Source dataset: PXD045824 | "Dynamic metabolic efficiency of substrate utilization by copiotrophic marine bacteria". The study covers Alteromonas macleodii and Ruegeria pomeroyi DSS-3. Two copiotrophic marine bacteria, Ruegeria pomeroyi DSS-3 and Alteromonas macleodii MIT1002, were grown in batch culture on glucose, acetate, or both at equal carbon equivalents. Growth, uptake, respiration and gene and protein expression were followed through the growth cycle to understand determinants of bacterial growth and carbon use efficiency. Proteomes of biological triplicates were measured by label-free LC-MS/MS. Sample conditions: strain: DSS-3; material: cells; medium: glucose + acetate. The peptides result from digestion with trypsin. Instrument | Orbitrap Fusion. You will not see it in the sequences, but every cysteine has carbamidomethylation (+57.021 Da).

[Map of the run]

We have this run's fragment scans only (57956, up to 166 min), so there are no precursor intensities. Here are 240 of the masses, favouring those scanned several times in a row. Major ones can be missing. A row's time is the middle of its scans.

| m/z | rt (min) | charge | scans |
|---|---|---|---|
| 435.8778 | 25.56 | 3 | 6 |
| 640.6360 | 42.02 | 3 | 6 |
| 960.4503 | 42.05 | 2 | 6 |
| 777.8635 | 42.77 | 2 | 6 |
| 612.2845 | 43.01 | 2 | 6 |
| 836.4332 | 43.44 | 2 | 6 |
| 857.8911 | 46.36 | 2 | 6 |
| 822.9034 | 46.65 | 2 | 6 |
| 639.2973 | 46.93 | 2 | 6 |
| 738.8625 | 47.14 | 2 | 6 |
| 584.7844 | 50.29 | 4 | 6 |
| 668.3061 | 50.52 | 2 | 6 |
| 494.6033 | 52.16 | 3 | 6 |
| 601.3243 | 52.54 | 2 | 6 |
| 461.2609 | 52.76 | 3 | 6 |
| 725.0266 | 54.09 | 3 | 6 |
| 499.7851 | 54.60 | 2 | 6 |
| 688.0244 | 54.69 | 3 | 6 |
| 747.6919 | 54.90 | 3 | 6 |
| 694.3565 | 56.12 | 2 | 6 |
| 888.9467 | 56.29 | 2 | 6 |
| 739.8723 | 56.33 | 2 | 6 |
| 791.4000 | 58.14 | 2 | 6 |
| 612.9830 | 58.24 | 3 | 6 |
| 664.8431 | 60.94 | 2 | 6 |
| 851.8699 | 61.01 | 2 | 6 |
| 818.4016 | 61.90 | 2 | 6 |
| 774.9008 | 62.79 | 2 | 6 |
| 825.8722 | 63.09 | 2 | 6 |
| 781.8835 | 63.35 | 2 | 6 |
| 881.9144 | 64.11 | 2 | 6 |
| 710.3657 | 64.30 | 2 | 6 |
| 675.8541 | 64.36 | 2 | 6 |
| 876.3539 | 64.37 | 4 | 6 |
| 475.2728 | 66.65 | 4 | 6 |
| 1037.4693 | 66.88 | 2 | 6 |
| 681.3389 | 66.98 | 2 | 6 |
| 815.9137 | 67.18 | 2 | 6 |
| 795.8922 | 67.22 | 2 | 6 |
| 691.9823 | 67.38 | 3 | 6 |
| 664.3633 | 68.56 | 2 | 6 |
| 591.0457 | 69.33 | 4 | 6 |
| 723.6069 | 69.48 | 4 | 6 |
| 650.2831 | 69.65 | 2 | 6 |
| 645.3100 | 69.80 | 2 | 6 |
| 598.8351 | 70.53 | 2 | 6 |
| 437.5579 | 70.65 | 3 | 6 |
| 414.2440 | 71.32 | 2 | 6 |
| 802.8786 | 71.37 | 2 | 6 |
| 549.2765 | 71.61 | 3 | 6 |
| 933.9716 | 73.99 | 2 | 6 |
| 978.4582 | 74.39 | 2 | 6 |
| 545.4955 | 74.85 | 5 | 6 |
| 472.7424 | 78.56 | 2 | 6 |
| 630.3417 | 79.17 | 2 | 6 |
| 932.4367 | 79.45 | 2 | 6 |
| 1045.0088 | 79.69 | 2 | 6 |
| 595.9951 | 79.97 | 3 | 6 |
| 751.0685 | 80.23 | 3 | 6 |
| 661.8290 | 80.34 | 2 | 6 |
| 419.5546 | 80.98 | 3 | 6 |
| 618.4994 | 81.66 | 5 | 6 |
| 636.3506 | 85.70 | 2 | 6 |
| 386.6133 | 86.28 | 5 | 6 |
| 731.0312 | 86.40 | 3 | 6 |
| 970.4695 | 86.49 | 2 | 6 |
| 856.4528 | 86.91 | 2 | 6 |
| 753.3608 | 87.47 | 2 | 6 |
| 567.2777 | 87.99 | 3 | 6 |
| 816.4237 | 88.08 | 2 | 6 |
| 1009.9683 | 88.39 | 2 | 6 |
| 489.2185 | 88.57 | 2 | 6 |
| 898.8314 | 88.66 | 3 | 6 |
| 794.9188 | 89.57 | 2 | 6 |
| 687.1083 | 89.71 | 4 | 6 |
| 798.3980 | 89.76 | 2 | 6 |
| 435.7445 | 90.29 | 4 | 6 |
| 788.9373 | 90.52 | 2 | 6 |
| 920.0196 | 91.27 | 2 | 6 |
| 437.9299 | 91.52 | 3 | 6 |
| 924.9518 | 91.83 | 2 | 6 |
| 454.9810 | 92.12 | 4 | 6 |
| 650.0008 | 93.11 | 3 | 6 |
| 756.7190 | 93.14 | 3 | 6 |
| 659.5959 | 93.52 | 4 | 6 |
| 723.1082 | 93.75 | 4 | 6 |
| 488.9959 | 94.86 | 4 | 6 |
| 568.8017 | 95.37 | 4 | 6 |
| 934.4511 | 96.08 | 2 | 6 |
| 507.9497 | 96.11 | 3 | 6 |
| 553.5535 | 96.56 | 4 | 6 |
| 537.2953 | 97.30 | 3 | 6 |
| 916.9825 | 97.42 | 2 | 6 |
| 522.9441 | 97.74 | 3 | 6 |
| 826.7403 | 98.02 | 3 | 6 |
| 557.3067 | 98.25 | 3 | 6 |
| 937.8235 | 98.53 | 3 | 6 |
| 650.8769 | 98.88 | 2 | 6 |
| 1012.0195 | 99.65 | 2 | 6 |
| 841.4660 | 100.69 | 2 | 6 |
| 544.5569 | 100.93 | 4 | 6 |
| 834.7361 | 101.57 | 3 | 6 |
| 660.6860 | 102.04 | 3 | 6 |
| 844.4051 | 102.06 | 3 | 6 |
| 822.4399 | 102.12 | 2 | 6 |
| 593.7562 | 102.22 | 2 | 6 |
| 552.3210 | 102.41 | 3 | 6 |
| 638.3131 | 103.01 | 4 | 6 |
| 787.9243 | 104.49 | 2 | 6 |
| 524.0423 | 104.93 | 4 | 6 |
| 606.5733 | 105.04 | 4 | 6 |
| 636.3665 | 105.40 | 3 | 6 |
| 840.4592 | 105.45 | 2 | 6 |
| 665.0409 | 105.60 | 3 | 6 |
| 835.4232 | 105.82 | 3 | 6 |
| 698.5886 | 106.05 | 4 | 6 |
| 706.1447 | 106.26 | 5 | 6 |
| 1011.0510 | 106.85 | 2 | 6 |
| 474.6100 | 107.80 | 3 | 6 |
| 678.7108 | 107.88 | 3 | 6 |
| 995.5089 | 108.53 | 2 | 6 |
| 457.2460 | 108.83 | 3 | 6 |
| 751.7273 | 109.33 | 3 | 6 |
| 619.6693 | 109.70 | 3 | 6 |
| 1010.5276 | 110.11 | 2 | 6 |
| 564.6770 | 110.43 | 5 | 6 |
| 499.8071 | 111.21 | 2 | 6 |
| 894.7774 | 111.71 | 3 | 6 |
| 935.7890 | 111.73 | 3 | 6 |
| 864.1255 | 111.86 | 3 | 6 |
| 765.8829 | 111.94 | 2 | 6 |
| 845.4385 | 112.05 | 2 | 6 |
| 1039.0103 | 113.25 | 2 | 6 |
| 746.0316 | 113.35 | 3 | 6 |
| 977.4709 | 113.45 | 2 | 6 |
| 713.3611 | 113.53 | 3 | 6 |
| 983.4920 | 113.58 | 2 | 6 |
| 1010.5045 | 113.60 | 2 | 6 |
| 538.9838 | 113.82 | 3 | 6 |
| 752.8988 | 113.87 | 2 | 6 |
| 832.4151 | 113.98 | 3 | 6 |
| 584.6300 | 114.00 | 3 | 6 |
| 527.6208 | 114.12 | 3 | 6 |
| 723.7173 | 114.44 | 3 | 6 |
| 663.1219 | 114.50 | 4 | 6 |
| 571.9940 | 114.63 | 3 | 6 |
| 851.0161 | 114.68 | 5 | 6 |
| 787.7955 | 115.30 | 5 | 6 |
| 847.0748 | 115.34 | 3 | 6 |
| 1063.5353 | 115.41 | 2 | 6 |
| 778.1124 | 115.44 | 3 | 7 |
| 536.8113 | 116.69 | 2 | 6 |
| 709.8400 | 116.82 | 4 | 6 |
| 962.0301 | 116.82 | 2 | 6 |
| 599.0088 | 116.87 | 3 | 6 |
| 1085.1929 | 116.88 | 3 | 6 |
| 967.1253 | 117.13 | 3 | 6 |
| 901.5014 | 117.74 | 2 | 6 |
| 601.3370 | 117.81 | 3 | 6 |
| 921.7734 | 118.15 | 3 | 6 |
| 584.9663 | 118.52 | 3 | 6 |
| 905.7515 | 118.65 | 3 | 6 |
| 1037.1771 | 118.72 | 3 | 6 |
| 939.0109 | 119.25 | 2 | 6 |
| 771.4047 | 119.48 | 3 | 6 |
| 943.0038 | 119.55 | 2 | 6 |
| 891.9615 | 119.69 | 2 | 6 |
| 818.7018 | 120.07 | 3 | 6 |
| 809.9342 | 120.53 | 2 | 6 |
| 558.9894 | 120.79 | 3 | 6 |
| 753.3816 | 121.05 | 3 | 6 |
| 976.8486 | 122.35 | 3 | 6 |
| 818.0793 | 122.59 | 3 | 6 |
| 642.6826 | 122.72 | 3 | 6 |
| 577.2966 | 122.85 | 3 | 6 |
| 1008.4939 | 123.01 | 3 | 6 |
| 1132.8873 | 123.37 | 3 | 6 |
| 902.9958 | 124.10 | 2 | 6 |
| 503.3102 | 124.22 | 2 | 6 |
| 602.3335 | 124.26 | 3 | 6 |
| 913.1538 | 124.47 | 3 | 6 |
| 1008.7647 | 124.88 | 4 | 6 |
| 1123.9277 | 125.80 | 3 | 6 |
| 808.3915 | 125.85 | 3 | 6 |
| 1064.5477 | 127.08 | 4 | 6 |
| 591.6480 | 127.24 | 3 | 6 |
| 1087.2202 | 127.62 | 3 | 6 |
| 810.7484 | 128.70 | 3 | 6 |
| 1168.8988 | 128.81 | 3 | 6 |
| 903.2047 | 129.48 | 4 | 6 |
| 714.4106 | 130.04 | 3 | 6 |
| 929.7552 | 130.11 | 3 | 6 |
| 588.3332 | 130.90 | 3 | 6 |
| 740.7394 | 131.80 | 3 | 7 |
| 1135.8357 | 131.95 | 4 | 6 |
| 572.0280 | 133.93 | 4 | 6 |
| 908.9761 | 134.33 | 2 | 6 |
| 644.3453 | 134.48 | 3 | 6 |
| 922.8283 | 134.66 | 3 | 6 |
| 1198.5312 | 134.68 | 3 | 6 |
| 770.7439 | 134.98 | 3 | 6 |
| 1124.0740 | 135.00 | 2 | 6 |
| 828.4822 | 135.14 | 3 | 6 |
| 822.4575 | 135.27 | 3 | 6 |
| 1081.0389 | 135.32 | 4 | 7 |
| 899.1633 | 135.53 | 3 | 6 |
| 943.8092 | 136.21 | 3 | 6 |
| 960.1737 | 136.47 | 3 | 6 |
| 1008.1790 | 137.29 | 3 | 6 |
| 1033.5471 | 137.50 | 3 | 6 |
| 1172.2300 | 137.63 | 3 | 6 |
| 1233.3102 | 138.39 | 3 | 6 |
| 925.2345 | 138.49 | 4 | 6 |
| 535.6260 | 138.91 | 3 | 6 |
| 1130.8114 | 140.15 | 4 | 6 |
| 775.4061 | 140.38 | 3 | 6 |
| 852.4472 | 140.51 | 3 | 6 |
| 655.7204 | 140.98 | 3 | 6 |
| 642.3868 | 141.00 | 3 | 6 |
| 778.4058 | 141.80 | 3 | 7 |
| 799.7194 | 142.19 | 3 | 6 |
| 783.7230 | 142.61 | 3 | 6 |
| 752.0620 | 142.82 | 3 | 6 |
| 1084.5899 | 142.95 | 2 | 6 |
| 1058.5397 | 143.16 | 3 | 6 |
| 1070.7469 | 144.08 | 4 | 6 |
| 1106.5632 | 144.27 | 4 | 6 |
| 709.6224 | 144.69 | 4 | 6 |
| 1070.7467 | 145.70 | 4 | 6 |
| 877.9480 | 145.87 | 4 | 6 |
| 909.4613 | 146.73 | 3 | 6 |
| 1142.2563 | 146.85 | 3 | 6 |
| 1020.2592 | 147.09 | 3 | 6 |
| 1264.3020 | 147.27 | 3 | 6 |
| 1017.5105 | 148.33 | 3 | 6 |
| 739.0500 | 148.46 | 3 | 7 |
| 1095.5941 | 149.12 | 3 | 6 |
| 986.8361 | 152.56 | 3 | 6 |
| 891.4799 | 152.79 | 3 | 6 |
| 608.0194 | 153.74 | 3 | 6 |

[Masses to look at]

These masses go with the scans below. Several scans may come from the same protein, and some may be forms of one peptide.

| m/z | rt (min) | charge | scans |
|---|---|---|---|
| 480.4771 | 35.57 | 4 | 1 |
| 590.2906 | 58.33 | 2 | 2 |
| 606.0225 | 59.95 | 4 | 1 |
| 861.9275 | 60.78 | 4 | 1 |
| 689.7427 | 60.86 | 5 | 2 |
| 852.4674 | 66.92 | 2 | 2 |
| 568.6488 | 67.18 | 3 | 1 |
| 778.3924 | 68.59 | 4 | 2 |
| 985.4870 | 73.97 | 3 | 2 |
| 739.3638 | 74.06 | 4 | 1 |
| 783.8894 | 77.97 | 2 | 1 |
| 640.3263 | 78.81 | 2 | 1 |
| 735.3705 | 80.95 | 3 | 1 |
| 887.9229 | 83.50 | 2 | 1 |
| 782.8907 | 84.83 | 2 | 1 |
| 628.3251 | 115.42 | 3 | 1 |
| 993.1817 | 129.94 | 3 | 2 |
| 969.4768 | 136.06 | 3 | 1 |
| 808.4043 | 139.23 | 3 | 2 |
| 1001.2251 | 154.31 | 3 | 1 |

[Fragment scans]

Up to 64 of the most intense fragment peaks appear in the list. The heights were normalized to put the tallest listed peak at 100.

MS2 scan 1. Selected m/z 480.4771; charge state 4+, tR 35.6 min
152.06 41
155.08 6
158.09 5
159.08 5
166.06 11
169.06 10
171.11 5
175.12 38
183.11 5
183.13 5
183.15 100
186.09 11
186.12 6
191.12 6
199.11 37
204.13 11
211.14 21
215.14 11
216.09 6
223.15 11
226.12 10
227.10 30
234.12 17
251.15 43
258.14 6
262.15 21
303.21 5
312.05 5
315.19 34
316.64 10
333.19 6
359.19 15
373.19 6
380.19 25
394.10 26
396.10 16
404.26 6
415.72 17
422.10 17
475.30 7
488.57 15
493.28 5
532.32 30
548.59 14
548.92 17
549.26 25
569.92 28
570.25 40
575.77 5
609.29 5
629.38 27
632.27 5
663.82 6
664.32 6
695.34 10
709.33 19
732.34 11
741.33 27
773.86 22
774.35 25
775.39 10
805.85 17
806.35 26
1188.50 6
Likeliest peptide: unidentified

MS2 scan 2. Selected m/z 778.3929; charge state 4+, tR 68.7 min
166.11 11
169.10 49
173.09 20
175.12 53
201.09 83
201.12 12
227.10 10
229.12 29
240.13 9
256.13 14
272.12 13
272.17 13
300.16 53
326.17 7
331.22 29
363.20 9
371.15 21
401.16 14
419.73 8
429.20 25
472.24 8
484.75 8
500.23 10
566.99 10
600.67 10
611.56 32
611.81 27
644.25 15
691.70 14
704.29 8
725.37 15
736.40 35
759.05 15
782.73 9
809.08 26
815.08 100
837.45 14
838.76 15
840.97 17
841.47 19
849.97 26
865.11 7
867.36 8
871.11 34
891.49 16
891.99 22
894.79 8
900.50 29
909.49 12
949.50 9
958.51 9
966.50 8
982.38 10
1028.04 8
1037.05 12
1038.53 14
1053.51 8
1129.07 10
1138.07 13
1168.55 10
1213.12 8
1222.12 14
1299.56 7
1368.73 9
Likeliest peptide: AEVEAPAPASDSADTPPLARPVPGPAEADRR (90%)
Protein: DUF4177 domain-containing protein (SPO2848, Q5LPK0)
Peak annotations: y1 = 175.12, y2 = 331.22, y2++ = 166.11, y9++ = 484.75, y16++ = 849.97, y16+++ = 566.99, y17++ = 900.50, y17+++ = 600.67, y20++ = 1037.05, y20+++ = 691.70, y22++ = 1138.07, y22+++ = 759.05, y23+++ = 782.73, y24++ = 1222.12, y24+++ = 815.08, y25+++ = 838.76, y26+++ = 871.11, y27+++ = 894.79, b2 = 201.09, b3 = 300.16, b4 = 429.20, b5 = 500.23, y16-H2O++ = 840.97, y16-NH3++ = 841.47, y17-H2O++ = 891.49, y17-NH3++ = 891.99, y18-NH3++ = 949.50, y20-H2O++ = 1028.04, y22-H2O++ = 1129.07, y24-H2O++ = 1213.12, a2 = 173.09, a5 = 472.24, internal AP = 169.10, internal EV-CO = 201.12, internal EV = 229.12, internal APA = 240.13, internal PAS = 256.13, internal AEA = 272.12, internal PASD = 371.15
Looks chimeric with: NATRPANIAEEDSETPYLTSR/3 at m/z 779.04, with y3 = 363.20, b7 = 725.37, y6 = 736.40, y7 = 837.45, b9 = 909.49, b10 = 1038.53, y9 = 1053.51, y10 = 1168.55

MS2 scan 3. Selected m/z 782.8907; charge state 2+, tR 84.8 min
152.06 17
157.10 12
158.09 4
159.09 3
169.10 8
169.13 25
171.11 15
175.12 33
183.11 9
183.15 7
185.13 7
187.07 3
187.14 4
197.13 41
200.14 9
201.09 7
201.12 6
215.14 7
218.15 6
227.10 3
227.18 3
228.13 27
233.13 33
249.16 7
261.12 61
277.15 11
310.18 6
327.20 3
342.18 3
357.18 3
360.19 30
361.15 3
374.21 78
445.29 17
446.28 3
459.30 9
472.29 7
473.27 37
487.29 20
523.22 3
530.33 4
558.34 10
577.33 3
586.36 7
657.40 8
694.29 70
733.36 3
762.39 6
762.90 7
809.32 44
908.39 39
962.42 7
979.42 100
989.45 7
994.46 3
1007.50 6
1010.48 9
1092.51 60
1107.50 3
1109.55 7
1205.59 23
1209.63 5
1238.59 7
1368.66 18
Likeliest peptide: VPYLIAVDGGGTSCR (99%)
Protein: BadF/BadG/BcrA/BcrD ATPase family protein (SPO1841, Q5LSC7)
Peak annotations: y1 = 175.12, y4 = 523.22, y7 = 694.29, y8 = 809.32, y9 = 908.39, y10 = 979.42, y11 = 1092.51, y12 = 1205.59, y13 = 1368.66, y14++ = 733.36, b2 = 197.13, b3 = 360.19, b4 = 473.27, b5 = 586.36, b6 = 657.40, y1-NH3 = 158.09, b3-H2O = 342.18, a2 = 169.13, internal AV = 171.11, internal IA = 185.13, internal LI = 227.18, internal PY-CO = 233.13, internal YL-CO = 249.16, internal PY = 261.12, internal YL = 277.15, internal PYL = 374.21, internal PYLI = 487.29

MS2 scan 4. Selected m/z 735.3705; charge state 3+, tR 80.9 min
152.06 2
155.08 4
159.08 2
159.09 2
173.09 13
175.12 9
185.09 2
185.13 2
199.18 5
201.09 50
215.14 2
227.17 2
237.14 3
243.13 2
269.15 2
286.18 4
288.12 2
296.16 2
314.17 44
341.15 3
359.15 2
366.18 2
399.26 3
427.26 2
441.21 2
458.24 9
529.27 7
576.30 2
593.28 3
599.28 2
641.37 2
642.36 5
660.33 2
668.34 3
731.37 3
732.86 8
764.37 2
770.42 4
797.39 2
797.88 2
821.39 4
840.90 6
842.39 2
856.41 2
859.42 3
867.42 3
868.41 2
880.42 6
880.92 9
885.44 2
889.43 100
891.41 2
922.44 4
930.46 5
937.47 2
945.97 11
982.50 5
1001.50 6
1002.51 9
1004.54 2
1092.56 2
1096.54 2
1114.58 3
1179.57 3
Likeliest peptide: AELLPSEERSGLTGSTTNWR (99%)
Protein: DUF4177 domain-containing protein (SPO2848, Q5LPK0)
Peak annotations: y1 = 175.12, y6 = 764.37, y7 = 821.39, y8 = 922.44, y11 = 1179.57, y12++ = 668.34, y13++ = 732.86, y14++ = 797.39, y15++ = 840.90, y16++ = 889.43, y17++ = 945.97, y18++ = 1002.51, b2 = 201.09, b3 = 314.17, b4 = 427.26, y16-H2O++ = 880.42, y16-NH3++ = 880.92, y17-NH3++ = 937.47, b3-H2O = 296.16, a2 = 173.09, a3 = 286.18, a4 = 399.26, internal TG = 159.08, internal PS = 185.09, internal LL-CO = 199.18, internal LT = 215.14, internal LL = 227.17, internal EL = 243.13, internal PSEER = 599.28, imm W = 159.09

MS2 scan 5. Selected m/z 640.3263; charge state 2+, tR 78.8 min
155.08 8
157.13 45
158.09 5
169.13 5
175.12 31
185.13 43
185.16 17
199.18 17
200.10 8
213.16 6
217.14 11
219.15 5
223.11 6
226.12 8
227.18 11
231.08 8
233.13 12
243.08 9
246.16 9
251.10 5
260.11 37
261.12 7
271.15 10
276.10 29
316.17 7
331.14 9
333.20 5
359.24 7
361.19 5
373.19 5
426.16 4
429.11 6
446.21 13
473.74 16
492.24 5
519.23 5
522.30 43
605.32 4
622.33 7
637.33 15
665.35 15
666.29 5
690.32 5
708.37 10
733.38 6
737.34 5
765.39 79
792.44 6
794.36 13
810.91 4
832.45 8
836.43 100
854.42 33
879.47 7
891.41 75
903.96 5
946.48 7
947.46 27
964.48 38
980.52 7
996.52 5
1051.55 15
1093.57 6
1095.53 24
Likeliest peptide: ALMQAGADYLAR (99%)
Protein: BadF/BadG/BcrA/BcrD ATPase family protein (SPO1841, Q5LSC7)
Peak annotations: y1 = 175.12, y2 = 246.16, y3 = 359.24, y4 = 522.30, y5 = 637.33, y6 = 708.37, y7 = 765.39, y8 = 836.43, y9 = 964.48, y10 = 1095.53, b2 = 185.13, b3 = 316.17, y1-NH3 = 158.09, y9-H2O = 946.48, y9-NH3 = 947.46, y9-H2O++ = 473.74, a2 = 157.13, internal QA = 200.10, internal MQ = 260.11, internal MQA = 331.14, internal LMQ = 373.19
Looks chimeric with: ILATSGIYLNGR/2 at m/z 639.37, with b2 = 227.18, y5 = 622.33, y7 = 792.44, y8 = 879.47, y9 = 980.52, y10 = 1051.55

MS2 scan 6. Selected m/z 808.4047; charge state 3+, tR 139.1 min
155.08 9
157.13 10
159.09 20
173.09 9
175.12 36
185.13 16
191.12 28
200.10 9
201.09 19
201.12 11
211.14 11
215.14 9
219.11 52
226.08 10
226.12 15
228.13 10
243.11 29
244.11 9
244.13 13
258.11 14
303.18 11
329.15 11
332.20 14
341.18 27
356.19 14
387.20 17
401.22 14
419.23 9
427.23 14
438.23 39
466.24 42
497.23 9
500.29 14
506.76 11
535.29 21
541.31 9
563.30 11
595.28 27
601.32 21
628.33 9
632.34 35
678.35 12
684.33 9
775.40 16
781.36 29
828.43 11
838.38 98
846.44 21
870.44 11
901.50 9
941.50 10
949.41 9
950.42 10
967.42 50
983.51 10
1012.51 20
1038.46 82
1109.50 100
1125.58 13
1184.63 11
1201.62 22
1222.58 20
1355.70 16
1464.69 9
Likeliest peptide: FALSVEQALNQLAAEGWEYQR (99%)
Protein: DUF4177 domain-containing protein (SPO2848, Q5LPK0)
Peak annotations: y1 = 175.12, y2 = 303.18, y3 = 466.24, y4 = 595.28, y5 = 781.36, y6 = 838.38, y7 = 967.42, y8 = 1038.46, y9 = 1109.50, y10 = 1222.58, y12 = 1464.69, b2 = 219.11, b3 = 332.20, b4 = 419.23, b7 = 775.40, b8 = 846.44, b11 = 1201.62, y7-H2O = 949.41, b4-H2O = 401.22, b5-H2O = 500.29, b8-H2O = 828.43, b9-H2O = 941.50, a2 = 191.12, internal AL-CO = 157.13, internal AL = 185.13, internal QA = 200.10, internal LS = 201.12, internal LN = 228.13, internal NQ = 243.11, internal GW = 244.11, internal EQ = 258.11, internal EQA = 329.15, internal LNQ = 356.19, internal QALN = 427.23, imm W = 159.09, y7-H2O M+1 = 950.42
Looks chimeric with: AEDVRELAQLFTILPPPPPPPGA/3 at m/z 809.11, with b2 = 201.09, y3 = 244.13, y4 = 341.18, y5 = 438.23, y6 = 535.29, y7 = 632.34, b9 = 1012.51, b10 = 1125.58

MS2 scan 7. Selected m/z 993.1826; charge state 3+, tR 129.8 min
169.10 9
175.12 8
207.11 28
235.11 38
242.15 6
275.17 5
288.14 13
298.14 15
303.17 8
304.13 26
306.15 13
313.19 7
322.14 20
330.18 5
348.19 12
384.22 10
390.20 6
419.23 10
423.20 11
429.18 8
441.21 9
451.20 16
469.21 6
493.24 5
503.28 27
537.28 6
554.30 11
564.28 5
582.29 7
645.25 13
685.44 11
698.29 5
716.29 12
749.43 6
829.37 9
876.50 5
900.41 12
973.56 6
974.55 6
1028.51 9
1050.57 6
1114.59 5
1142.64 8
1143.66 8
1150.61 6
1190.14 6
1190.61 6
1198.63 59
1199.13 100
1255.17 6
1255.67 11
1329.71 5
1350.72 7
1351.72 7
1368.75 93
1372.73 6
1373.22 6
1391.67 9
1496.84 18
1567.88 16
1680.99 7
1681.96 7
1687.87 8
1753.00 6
Likeliest peptide: YASFLPAEMTDALAKPEGSALEGGLVLAR (90%)
Protein: BadF/BadG/BcrA/BcrD ATPase family protein (SPO1841, Q5LSC7)
Peak annotations: y1 = 175.12, y7 = 685.44, y12 = 1142.64, y14 = 1368.75, y15 = 1496.84, y16 = 1567.88, y18++ = 876.50, y22++ = 1114.59, y24++ = 1198.63, y25++ = 1255.17, b2 = 235.11, b3 = 322.14, b4 = 469.21, b5 = 582.29, y14-H2O = 1350.72, y14-NH3 = 1351.72, b3-H2O = 304.13, b4-H2O = 451.20, b5-H2O = 564.28, a2 = 207.11, a4 = 441.21, a5 = 554.30, internal PA = 169.10, internal ASF-H2O = 288.14, internal PAE = 298.14, internal ASF = 306.15, internal SFL-H2O = 330.18, internal SFL = 348.19, internal ASFL = 419.23, internal PAEM = 429.18, internal PAEMTD = 645.25, y24++ M+1 = 1199.13, y25++ M+1 = 1255.67

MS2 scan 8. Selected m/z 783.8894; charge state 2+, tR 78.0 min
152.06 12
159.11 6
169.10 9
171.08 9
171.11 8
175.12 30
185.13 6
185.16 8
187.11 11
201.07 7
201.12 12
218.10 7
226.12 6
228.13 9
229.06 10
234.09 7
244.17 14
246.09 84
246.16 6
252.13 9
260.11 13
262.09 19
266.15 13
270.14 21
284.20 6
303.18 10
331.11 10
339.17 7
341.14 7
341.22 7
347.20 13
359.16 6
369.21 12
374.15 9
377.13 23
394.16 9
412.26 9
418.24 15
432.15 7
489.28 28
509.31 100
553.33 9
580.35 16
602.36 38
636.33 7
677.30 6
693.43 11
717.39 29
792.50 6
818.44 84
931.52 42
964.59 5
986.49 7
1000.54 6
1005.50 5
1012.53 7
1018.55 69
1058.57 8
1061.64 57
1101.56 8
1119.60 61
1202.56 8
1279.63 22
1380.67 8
Likeliest peptide: VSTCTSLTDIAATAR (99%)
Protein: Choline sulfatase, putative (SPO0800, Q5LVA2)
Peak annotations: y1 = 175.12, y2 = 246.16, y3 = 347.20, y4 = 418.24, y5 = 489.28, y6 = 602.36, y7 = 717.39, y8 = 818.44, y9 = 931.52, y10 = 1018.55, y11 = 1119.60, y12 = 1279.63, y13 = 1380.67, b2 = 187.11, y10-H2O = 1000.54, b2-H2O = 169.10, b3-H2O = 270.14, b12-H2O = 1202.56, a2 = 159.11, internal IA = 185.13, internal SL = 201.12, internal TC-CO = 234.09, internal TC = 262.09
Looks chimeric with: MNMQPTAVIAPPAPK/2 at m/z 783.41, with y2 = 244.17, b2 = 246.09, b3 = 377.13, y5 = 509.31, y6 = 580.35, y7 = 693.43, y8 = 792.50, y10 = 964.59, y11 = 1061.64

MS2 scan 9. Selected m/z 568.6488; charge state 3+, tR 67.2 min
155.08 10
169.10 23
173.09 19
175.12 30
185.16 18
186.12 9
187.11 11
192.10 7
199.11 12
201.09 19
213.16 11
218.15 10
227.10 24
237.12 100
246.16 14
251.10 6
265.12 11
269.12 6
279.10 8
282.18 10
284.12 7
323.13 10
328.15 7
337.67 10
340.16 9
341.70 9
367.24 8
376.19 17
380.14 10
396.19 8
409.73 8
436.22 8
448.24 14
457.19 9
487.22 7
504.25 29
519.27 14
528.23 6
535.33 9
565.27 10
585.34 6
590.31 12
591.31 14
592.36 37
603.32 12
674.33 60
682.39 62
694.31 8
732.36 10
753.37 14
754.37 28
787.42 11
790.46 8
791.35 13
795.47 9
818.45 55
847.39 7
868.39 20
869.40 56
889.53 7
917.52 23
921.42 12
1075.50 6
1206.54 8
Likeliest peptide: RPLPAGPEVLPETEAK (99%)
Protein: DUF4177 domain-containing protein (SPO2848, Q5LPK0)
Peak annotations: y2 = 218.15, y4 = 448.24, y6 = 674.33, y6++ = 337.67, y7 = 787.42, b3 = 367.24, b5 = 535.33, b8 = 818.45, b8++ = 409.73, b9 = 917.52, b3-H2O++ = 175.12, a9 = 889.53, internal LPA = 282.18, internal GPE = 284.12, internal PET = 328.15, internal PETE = 457.19, internal PETEA = 528.23
Looks chimeric with: AEIGKMDLDEVQSNR/3 at m/z 568.95, with b2 = 201.09, y3 = 376.19, y4 = 504.25, y5 = 603.32, y6 = 732.36, y7 = 847.39, y9 = 1075.50, y10 = 1206.54

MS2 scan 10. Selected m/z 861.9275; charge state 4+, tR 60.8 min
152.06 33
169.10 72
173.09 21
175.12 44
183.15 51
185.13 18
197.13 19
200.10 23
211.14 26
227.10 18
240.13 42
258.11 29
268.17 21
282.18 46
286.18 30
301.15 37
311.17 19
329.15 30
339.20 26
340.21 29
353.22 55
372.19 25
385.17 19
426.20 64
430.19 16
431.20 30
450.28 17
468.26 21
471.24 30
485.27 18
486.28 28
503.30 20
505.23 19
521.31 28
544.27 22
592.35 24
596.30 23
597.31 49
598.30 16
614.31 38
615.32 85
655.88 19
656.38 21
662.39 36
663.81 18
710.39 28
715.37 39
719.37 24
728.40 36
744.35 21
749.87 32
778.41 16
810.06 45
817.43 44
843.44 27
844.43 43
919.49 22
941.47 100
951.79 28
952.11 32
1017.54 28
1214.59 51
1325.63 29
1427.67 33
Likeliest peptide: APAPIAAPVNDPPMHGAKPADTPSAEPEPDREAK (90%)
Protein: DUF4177 domain-containing protein (SPO2848, Q5LPK0)
Peak annotations: y4 = 503.30, y6 = 715.37, y8 = 941.47, y8++ = 471.24, y12 = 1325.63, y23++ = 1214.59, y23+++ = 810.06, y27+++ = 951.79, b2 = 169.10, b3 = 240.13, b5 = 450.28, b6 = 521.31, b7 = 592.35, b11 = 1017.54, y5-NH3++ = 301.15, internal APV = 268.17, internal API = 282.18, internal PVN = 311.17, internal VND = 329.15, internal AAPV = 339.20, internal APIA = 353.22, internal PVND = 426.20

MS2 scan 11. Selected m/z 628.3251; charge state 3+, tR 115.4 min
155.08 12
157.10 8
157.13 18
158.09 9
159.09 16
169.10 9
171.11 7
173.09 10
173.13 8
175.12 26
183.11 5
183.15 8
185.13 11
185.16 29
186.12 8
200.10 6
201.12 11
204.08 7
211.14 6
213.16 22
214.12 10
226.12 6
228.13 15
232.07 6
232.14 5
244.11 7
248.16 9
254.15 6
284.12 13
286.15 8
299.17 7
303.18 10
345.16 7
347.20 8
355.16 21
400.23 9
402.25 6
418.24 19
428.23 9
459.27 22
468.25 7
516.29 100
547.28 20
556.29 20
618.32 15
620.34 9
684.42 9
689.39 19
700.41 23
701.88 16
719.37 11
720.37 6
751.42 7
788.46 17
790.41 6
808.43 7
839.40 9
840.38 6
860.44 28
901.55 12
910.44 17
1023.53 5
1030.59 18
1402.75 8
Likeliest peptide: ALGWQPGEAICALGGVAGR (99%)
Protein: BadF/BadG/BcrA/BcrD ATPase family protein (SPO1841, Q5LSC7)
Peak annotations: y1 = 175.12, y2 = 232.14, y3 = 303.18, y4 = 402.25, y5 = 459.27, y6 = 516.29, y8 = 700.41, y9 = 860.44, b2 = 185.13, b4 = 428.23, b5 = 556.29, b8 = 839.40, b9 = 910.44, b10 = 1023.53, y1-NH3 = 158.09, y3-NH3 = 286.15, y15-H2O++ = 719.37, a2 = 157.13, a4 = 400.23, internal PG = 155.08, internal LG = 171.11, internal CA-CO = 204.08, internal GGV = 214.12, internal QP = 226.12, internal LGG = 228.13, internal CA = 232.07, internal GW = 244.11, internal PGE = 284.12, internal ALGG = 299.17, internal PGEA = 355.16, internal PGEAI = 468.25, imm W = 159.09
Looks chimeric with: GVINVGDSIEIVGIRDTK/3 at m/z 629.02, with b2 = 157.10, y2 = 248.16, y6 = 689.39, y7 = 788.46, y8 = 901.55, y9 = 1030.59, y13 = 1402.75

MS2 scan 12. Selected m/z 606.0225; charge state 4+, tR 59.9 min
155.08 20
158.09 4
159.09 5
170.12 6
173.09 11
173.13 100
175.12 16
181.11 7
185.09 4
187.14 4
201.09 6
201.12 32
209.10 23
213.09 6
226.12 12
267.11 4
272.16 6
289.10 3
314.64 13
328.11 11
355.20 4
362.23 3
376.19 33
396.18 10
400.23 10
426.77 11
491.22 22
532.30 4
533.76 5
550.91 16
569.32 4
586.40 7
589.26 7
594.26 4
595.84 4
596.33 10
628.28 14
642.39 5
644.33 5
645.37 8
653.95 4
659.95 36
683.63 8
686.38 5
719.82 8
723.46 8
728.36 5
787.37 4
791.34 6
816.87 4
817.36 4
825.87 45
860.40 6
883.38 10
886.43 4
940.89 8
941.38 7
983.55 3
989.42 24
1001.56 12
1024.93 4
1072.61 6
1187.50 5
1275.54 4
Likeliest peptide: SIATAPDDPDRAGFSEYHDGGSR (99%)
Protein: Choline sulfatase, putative (SPO0800, Q5LVA2)
Peak annotations: y1 = 175.12, y4 = 376.19, y5 = 491.22, y6 = 628.28, y6++ = 314.64, y7 = 791.34, y7++ = 396.18, y13++ = 719.82, y15++ = 825.87, y15+++ = 550.91, y16++ = 883.38, y16+++ = 589.26, y17++ = 940.89, y18++ = 989.42, y18+++ = 659.95, y19++ = 1024.93, y19+++ = 683.63, b2 = 201.12, b3 = 272.16, y1-NH3 = 158.09, y15-H2O++ = 816.87, y15-NH3++ = 817.36, b4-H2O = 355.20, a2 = 173.13, internal AT-H2O = 155.08, internal AT = 173.09, internal PD-CO = 185.09, internal PD = 213.09, internal PDD = 328.11

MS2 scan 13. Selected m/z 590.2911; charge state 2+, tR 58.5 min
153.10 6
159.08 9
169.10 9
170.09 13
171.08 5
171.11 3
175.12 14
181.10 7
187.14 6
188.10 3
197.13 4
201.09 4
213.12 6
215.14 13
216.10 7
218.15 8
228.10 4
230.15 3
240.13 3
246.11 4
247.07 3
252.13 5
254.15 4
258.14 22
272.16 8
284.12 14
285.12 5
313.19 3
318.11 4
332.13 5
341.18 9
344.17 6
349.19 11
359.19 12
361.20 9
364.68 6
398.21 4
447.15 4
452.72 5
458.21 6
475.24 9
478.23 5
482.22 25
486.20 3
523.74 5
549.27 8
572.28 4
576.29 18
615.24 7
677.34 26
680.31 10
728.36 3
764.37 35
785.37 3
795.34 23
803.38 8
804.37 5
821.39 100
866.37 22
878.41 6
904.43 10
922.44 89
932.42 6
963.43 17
Against scan 4, this peptide measures about 1024.52 Da lighter. The peaks in common include that scan's y1, y6, y7 and y8.
Likeliest peptide: SGLTGSTTNWR (99%)
Protein: DUF4177 domain-containing protein (SPO2848, Q5LPK0)
Peak annotations: y1 = 175.12, y2 = 361.20, y3 = 475.24, y4 = 576.29, y5 = 677.34, y6 = 764.37, y7 = 821.39, y8 = 922.44, b3 = 258.14, b4 = 359.19, y2-NH3 = 344.17, y3-NH3 = 458.21, y7-H2O = 803.38, y8-H2O = 904.43, y8-H2O++ = 452.72, b3-H2O = 240.13, b4-H2O = 341.18, b5-H2O = 398.21, a3 = 230.15, internal TG = 159.08, internal GL = 171.11, internal LT-CO = 187.14, internal LT-H2O = 197.13, internal LT = 215.14, internal TGS-H2O = 228.10, internal TGS = 246.11, internal GLT-H2O = 254.15, internal GLT = 272.16
Looks chimeric with: GGTPADMAEMAK/2 at m/z 589.76, with b3 = 216.10, y2 = 218.15, y3 = 349.19, y4 = 478.23, y5 = 549.27, y6 = 680.31, y7 = 795.34, y8 = 866.37, y9 = 963.43

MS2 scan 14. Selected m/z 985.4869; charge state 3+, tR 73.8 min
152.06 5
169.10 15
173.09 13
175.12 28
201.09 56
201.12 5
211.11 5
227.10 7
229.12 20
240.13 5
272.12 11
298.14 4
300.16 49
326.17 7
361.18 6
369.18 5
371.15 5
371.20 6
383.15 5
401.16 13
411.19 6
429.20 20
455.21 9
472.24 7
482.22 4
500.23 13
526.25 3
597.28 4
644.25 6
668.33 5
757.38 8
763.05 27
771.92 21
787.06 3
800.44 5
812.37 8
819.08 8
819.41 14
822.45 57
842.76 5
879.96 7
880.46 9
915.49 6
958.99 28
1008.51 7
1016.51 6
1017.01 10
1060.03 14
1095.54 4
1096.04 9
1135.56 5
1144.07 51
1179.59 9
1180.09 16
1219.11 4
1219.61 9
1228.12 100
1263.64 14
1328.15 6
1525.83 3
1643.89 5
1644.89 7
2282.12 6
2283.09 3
Against scan 2, this peptide measures about 156.10 Da lighter. The peaks in common include scan 2's b2, b3, b4, b5 and y1. Shifted by that mass, divided by the ion's charge: that scan's y16++ to 771.92 (y15++ here), y17++ to 822.45 (y16++ here), y20++ to 958.99 (y19++ here), y22++ to 1060.03 (y21++ here), y24++ to 1144.07 (y23++ here).
Likeliest peptide: AEVEAPAPASDSADTPPLARPVPGPAEADR (99%)
Protein: DUF4177 domain-containing protein (SPO2848, Q5LPK0)
Peak annotations: y1 = 175.12, y3 = 361.18, y10 = 1008.51, y15++ = 771.92, y16 = 1643.89, y16++ = 822.45, y17++ = 879.96, y18++ = 915.49, y19++ = 958.99, y20++ = 1016.51, y21++ = 1060.03, y22++ = 1095.54, y23++ = 1144.07, y24++ = 1179.59, y25++ = 1228.12, y26++ = 1263.64, y27++ = 1328.15, b2 = 201.09, b3 = 300.16, b4 = 429.20, b5 = 500.23, b6 = 597.28, b7 = 668.33, y23-NH3++ = 1135.56, y25-H2O++ = 1219.11, b4-H2O = 411.19, b5-H2O = 482.22, a2 = 173.09, a5 = 472.24, internal AP = 169.10, internal EV-CO = 201.12, internal EV-H2O = 211.11, internal EV = 229.12, internal APA = 240.13, internal AEA = 272.12, internal EAP = 298.14, internal EAPA = 369.18, y17++ M+1 = 880.46, y20++ M+1 = 1017.01, y22++ M+1 = 1096.04, y24++ M+1 = 1180.09, y25-H2O++ M+1 = 1219.61, y16 M+1 = 1644.89

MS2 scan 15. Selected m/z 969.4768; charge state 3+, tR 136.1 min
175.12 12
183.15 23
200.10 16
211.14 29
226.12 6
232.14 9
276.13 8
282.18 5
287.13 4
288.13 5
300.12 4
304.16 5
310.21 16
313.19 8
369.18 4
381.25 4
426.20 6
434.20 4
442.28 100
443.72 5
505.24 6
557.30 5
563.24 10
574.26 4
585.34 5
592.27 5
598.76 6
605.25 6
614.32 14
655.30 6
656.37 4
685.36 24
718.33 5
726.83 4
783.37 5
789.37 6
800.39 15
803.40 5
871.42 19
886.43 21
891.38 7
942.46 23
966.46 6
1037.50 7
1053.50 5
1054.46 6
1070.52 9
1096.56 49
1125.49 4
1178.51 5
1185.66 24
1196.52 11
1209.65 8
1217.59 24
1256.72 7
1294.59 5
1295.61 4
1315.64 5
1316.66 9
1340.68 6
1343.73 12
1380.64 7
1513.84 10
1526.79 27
Likeliest peptide: FSAQASPSDYAALAPLVFQAADAGDPLGR (90%)
Protein: BadF/BadG/BcrA/BcrD ATPase family protein (SPO1841, Q5LSC7)
Peak annotations: y1 = 175.12, y2 = 232.14, y4 = 442.28, y5 = 557.30, y6 = 614.32, y7 = 685.36, y8 = 800.39, y9 = 871.42, y10 = 942.46, y11 = 1070.52, y12 = 1217.59, y13 = 1316.66, y15 = 1526.79, b4 = 434.20, b5 = 505.24, b6 = 592.27, b9 = 891.38, b11 = 1125.49, b12 = 1196.52, b14 = 1380.64, y8-NH3 = 783.37, y11-NH3 = 1053.50, b3-H2O = 288.13, b6-H2O = 574.26, b12-H2O = 1178.51, internal PL-CO = 183.15, internal PL = 211.14, internal FQ = 276.13, internal LAP = 282.18, internal SAQ = 287.13, internal PSD = 300.12, internal PLV = 310.21, internal APLV = 381.25, internal PLVFQ = 585.34, internal PLVFQA = 656.37
Looks chimeric with: AQLLGLSAPEMTVLVAGLR/2 at m/z 970.06, with b2 = 200.10, b3 = 313.19, y11 = 1185.66, y13 = 1343.73, y15 = 1513.84

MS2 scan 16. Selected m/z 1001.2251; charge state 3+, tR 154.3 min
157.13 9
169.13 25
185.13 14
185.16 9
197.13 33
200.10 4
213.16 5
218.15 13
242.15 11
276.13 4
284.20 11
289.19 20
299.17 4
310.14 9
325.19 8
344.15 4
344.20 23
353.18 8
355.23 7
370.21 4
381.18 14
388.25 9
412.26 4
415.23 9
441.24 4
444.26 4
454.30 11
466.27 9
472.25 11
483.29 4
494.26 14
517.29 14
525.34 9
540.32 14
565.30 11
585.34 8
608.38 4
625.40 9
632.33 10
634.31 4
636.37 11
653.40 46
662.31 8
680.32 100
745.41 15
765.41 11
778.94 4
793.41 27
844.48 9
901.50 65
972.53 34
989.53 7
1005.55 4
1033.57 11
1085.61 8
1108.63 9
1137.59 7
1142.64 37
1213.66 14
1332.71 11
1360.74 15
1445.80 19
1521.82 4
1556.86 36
Likeliest peptide: LVAQAGLPPDALADIPVFAGLAGVIDEVAAK (99%)
Protein: BadF/BadG/BcrA/BcrD ATPase family protein (SPO1841, Q5LSC7)
Peak annotations: y2 = 218.15, y3 = 289.19, y4 = 388.25, y5 = 517.29, y6 = 632.33, y7 = 745.41, y8 = 844.48, y9 = 901.50, y10 = 972.53, y11 = 1085.61, y12 = 1142.64, y13 = 1213.66, y14 = 1360.74, y16 = 1556.86, y16++ = 778.94, b2 = 213.16, b3 = 284.20, b4 = 412.26, b5 = 483.29, b6 = 540.32, b7 = 653.40, b11 = 1033.57, b14 = 1332.71, b15 = 1445.80, b5-NH3 = 466.27, b7-NH3 = 636.37, a2 = 185.16, a7 = 625.40, internal AL-CO = 157.13, internal PV-CO = 169.13, internal AL = 185.13, internal PV = 197.13, internal AQ = 200.10, internal AGL = 242.15, internal FAG = 276.13, internal VAQ = 299.17, internal PPD = 310.14, internal PVF = 344.20, internal VAQA = 370.21, internal PPDA = 381.18, internal PVFA = 415.23, internal PVFAG = 472.25, internal PPDAL = 494.26, internal PVFAGL = 585.34

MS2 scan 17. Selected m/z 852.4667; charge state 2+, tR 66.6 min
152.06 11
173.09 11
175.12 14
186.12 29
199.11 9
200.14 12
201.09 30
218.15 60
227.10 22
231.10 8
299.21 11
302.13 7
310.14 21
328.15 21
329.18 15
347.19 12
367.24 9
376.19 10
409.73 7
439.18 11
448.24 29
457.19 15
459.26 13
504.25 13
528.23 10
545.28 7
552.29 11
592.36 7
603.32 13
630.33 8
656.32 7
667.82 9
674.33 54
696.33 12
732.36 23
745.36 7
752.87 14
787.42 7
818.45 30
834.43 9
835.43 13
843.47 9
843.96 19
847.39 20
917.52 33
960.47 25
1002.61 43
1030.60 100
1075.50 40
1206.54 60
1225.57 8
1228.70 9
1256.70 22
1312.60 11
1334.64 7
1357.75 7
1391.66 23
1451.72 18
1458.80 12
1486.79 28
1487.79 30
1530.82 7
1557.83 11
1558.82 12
The same neutral mass as scan 9, in a different charge state. Shared peaks include that scan's b3, b8, b8++, b9, y2, y4, y6 and y7.
Likeliest peptide: RPLPAGPEVLPETEAK (99%)
Protein: DUF4177 domain-containing protein (SPO2848, Q5LPK0)
Peak annotations: y2 = 218.15, y3 = 347.19, y4 = 448.24, y6 = 674.33, y7 = 787.42, b3 = 367.24, b6 = 592.36, b8 = 818.45, b8++ = 409.73, b9 = 917.52, b9++ = 459.26, b10 = 1030.60, b12 = 1256.70, b13 = 1357.75, b14 = 1486.79, b15 = 1557.83, y2-H2O = 200.14, y3-H2O = 329.18, y6-H2O = 656.32, a10 = 1002.61, a12 = 1228.70, a14 = 1458.80, parent-H2O++ = 843.47, parent-NH3++ = 843.96, internal PE-CO = 199.11, internal PE = 227.10, internal ET = 231.10, internal TEA = 302.13, internal PET-H2O = 310.14, internal PET = 328.15, internal PETE = 457.19, internal PETEA = 528.23, b14 M+1 = 1487.79, b15 M+1 = 1558.82
Looks chimeric with: AEIGKMDLDEVQSNR/2 at m/z 852.91, with y1 = 175.12, b2 = 201.09, y3 = 376.19, y4 = 504.25, y5 = 603.32, b6 = 630.33, y6 = 732.36, b7 = 745.36, y7 = 847.39, y8 = 960.47, y9 = 1075.50, y10 = 1206.54, y11 = 1334.64, y12 = 1391.66

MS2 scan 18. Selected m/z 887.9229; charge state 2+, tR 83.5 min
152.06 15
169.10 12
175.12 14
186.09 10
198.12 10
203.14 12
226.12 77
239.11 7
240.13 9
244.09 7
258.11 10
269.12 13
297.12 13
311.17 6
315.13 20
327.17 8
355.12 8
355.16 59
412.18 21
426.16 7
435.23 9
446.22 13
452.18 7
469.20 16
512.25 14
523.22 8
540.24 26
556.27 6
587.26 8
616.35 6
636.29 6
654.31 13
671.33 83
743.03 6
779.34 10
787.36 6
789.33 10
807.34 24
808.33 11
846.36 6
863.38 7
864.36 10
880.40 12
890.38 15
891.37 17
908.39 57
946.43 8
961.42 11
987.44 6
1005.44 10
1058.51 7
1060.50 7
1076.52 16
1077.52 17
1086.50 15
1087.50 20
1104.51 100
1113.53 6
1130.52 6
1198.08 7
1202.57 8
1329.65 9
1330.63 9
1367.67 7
Likeliest peptide: TGYSFNHTPVPQEGGAL (90%)
Protein: Choline sulfatase, putative (SPO0800, Q5LVA2)
Peak annotations: y2 = 203.14, y5 = 446.22, y7 = 671.33, b7 = 807.34, b8 = 908.39, b9 = 1005.44, b10 = 1104.51, y6-H2O = 556.27, y7-NH3 = 654.31, y12-NH3 = 1202.57, b7-H2O = 789.33, b8-H2O = 890.38, b8-NH3 = 891.37, b9-H2O = 987.44, b10-H2O = 1086.50, a7 = 779.34, a8 = 880.40, a10 = 1076.52, internal GGA = 186.09, internal PQ-CO = 198.12, internal PQ = 226.12, internal HT = 239.11, internal EGG = 244.09, internal QE = 258.11, internal QEG-H2O = 297.12, internal QEG = 315.13, internal PQE = 355.16, internal PQEG = 412.18, internal HTPV = 435.23, internal PQEGG = 469.20, internal PQEGGA = 540.24, a10 M+1 = 1077.52, b10-H2O M+1 = 1087.50

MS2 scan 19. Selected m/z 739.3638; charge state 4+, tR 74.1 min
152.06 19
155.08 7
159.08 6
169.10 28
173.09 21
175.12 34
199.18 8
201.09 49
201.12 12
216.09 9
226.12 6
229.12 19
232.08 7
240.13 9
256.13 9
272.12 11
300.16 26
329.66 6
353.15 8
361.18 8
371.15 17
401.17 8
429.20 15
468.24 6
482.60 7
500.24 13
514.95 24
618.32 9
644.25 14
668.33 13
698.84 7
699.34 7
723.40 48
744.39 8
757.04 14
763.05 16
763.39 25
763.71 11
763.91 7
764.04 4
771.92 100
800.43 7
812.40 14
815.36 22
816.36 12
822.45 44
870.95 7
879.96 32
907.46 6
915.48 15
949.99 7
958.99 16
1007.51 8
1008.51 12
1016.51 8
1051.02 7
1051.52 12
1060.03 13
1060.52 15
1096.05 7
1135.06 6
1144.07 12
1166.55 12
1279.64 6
Same neutral mass as scan 14, at another charge and at about the same time. Recurring here: scan 14's y15++, y16++, y17++, y18++, y19++, y20++, y21++ and y23++.
Likeliest peptide: AEVEAPAPASDSADTPPLARPVPGPAEADR (90%)
Protein: DUF4177 domain-containing protein (SPO2848, Q5LPK0)
Peak annotations: y1 = 175.12, y3 = 361.18, y6++ = 329.66, y8 = 812.40, y10 = 1008.51, y12++ = 618.32, y14++ = 723.40, y14+++ = 482.60, y15++ = 771.92, y15+++ = 514.95, y16++ = 822.45, y17++ = 879.96, y18++ = 915.48, y19++ = 958.99, y20++ = 1016.51, y21++ = 1060.03, y23++ = 1144.07, y23+++ = 763.05, b2 = 201.09, b3 = 300.16, b4 = 429.20, b5 = 500.24, b7 = 668.33, y17-H2O++ = 870.95, y19-H2O++ = 949.99, y20-H2O++ = 1007.51, y21-H2O++ = 1051.02, y21-NH3++ = 1051.52, y23-H2O++ = 1135.06, a2 = 173.09, internal PG = 155.08, internal AS = 159.08, internal AP = 169.10, internal EV-CO = 201.12, internal GPA = 226.12, internal EV = 229.12, internal APA = 240.13, internal PAS = 256.13, internal AEA = 272.12, internal PASD = 371.15

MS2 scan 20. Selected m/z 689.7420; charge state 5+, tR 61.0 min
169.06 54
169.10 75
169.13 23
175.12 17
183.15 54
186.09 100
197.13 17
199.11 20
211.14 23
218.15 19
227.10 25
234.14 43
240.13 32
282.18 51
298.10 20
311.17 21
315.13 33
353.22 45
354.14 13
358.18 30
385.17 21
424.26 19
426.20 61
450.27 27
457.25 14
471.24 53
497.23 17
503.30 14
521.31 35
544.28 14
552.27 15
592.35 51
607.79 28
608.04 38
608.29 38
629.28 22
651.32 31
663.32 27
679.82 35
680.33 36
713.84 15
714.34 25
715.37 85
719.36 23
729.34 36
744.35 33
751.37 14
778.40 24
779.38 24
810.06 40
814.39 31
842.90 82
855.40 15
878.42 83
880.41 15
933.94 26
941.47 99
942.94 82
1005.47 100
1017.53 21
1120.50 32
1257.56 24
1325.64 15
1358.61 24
The same neutral mass as scan 10, in a different charge state and at about the same time. Recurring here: that scan's b6, b7, b11, y6, y8, y8++, y12 and y23+++.
Likeliest peptide: APAPIAAPVNDPPMHGAKPADTPSAEPEPDREAK (90%)
Protein: DUF4177 domain-containing protein (SPO2848, Q5LPK0)
Peak annotations: y2 = 218.15, y6 = 715.37, y8 = 941.47, y8++ = 471.24, y12 = 1325.64, y12++ = 663.32, y13++ = 713.84, y16++ = 855.40, y23+++ = 810.06, b2 = 169.10, b3 = 240.13, b5 = 450.27, b6 = 521.31, b7 = 592.35, b11 = 1017.53, internal API = 282.18, internal PVN = 311.17, internal APIA = 353.22, internal PADT = 385.17, internal PVND = 426.20, y13++ M+1 = 714.34
Looks chimeric with: GQEAGGIVTHDPEQGFNSAR/3 at m/z 690.66, with y1 = 175.12, b2 = 186.09, b3 = 315.13, y6 = 651.32, y7 = 779.38, y9 = 1005.47, y10 = 1120.50, y11 = 1257.56, y12 = 1358.61

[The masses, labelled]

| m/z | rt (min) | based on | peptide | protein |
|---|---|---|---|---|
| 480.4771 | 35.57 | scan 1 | unknown | - |
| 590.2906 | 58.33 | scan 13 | SGLTGSTTNWR | DUF4177 domain-containing protein (Q5LPK0) |
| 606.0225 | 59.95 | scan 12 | SIATAPDDPDRAGFSEYHDGGSR | Choline sulfatase, putative (Q5LVA2) |
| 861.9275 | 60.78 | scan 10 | APAPIAAPVNDPPMHGAKPADTPSAEPEPDREAK | DUF4177 domain-containing protein (Q5LPK0) |
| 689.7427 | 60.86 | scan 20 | APAPIAAPVNDPPMHGAKPADTPSAEPEPDREAK | DUF4177 domain-containing protein (Q5LPK0) |
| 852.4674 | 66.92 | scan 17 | RPLPAGPEVLPETEAK | DUF4177 domain-containing protein (Q5LPK0) |
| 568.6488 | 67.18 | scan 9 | RPLPAGPEVLPETEAK | DUF4177 domain-containing protein (Q5LPK0) |
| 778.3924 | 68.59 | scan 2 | AEVEAPAPASDSADTPPLARPVPGPAEADRR | DUF4177 domain-containing protein (Q5LPK0) |
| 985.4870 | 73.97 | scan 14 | AEVEAPAPASDSADTPPLARPVPGPAEADR | DUF4177 domain-containing protein (Q5LPK0) |
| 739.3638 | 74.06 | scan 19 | AEVEAPAPASDSADTPPLARPVPGPAEADR | DUF4177 domain-containing protein (Q5LPK0) |
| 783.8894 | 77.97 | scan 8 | VSTCTSLTDIAATAR | Choline sulfatase, putative (Q5LVA2) |
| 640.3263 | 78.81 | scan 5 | ALMQAGADYLAR | BadF/BadG/BcrA/BcrD ATPase family protein (Q5LSC7) |
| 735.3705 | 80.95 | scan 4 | AELLPSEERSGLTGSTTNWR | DUF4177 domain-containing protein (Q5LPK0) |
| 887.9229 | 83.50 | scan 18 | TGYSFNHTPVPQEGGAL | Choline sulfatase, putative (Q5LVA2) |
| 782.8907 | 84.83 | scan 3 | VPYLIAVDGGGTSCR | BadF/BadG/BcrA/BcrD ATPase family protein (Q5LSC7) |
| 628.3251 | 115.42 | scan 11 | ALGWQPGEAICALGGVAGR | BadF/BadG/BcrA/BcrD ATPase family protein (Q5LSC7) |
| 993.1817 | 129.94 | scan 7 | YASFLPAEMTDALAKPEGSALEGGLVLAR | BadF/BadG/BcrA/BcrD ATPase family protein (Q5LSC7) |
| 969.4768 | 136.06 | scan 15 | FSAQASPSDYAALAPLVFQAADAGDPLGR | BadF/BadG/BcrA/BcrD ATPase family protein (Q5LSC7) |
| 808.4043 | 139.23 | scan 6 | FALSVEQALNQLAAEGWEYQR | DUF4177 domain-containing protein (Q5LPK0) |
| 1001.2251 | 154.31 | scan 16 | LVAQAGLPPDALADIPVFAGLAGVIDEVAAK | BadF/BadG/BcrA/BcrD ATPase family protein (Q5LSC7) |

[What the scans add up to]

- Scans 2, 4, 6, 9, 10, 13, 14, 17, 19 and 20: 7 peptides of DUF4177 domain-containing protein (SPO2848, Q5LPK0). These scans cover residues 44-84 and 91-171 of its 175 residues.
- Scans 3, 5, 7, 11, 15 and 16: 6 peptides of BadF/BadG/BcrA/BcrD ATPase family protein (SPO1841, Q5LSC7). These scans cover residues 6-20, 57-87, 194-234 and 238-285 of its 296 residues.
- Scans 8, 12 and 18: 3 peptides of Choline sulfatase, putative (SPO0800, Q5LVA2). These scans cover residues 323-337, 355-377 and 466-482 of its 482 residues.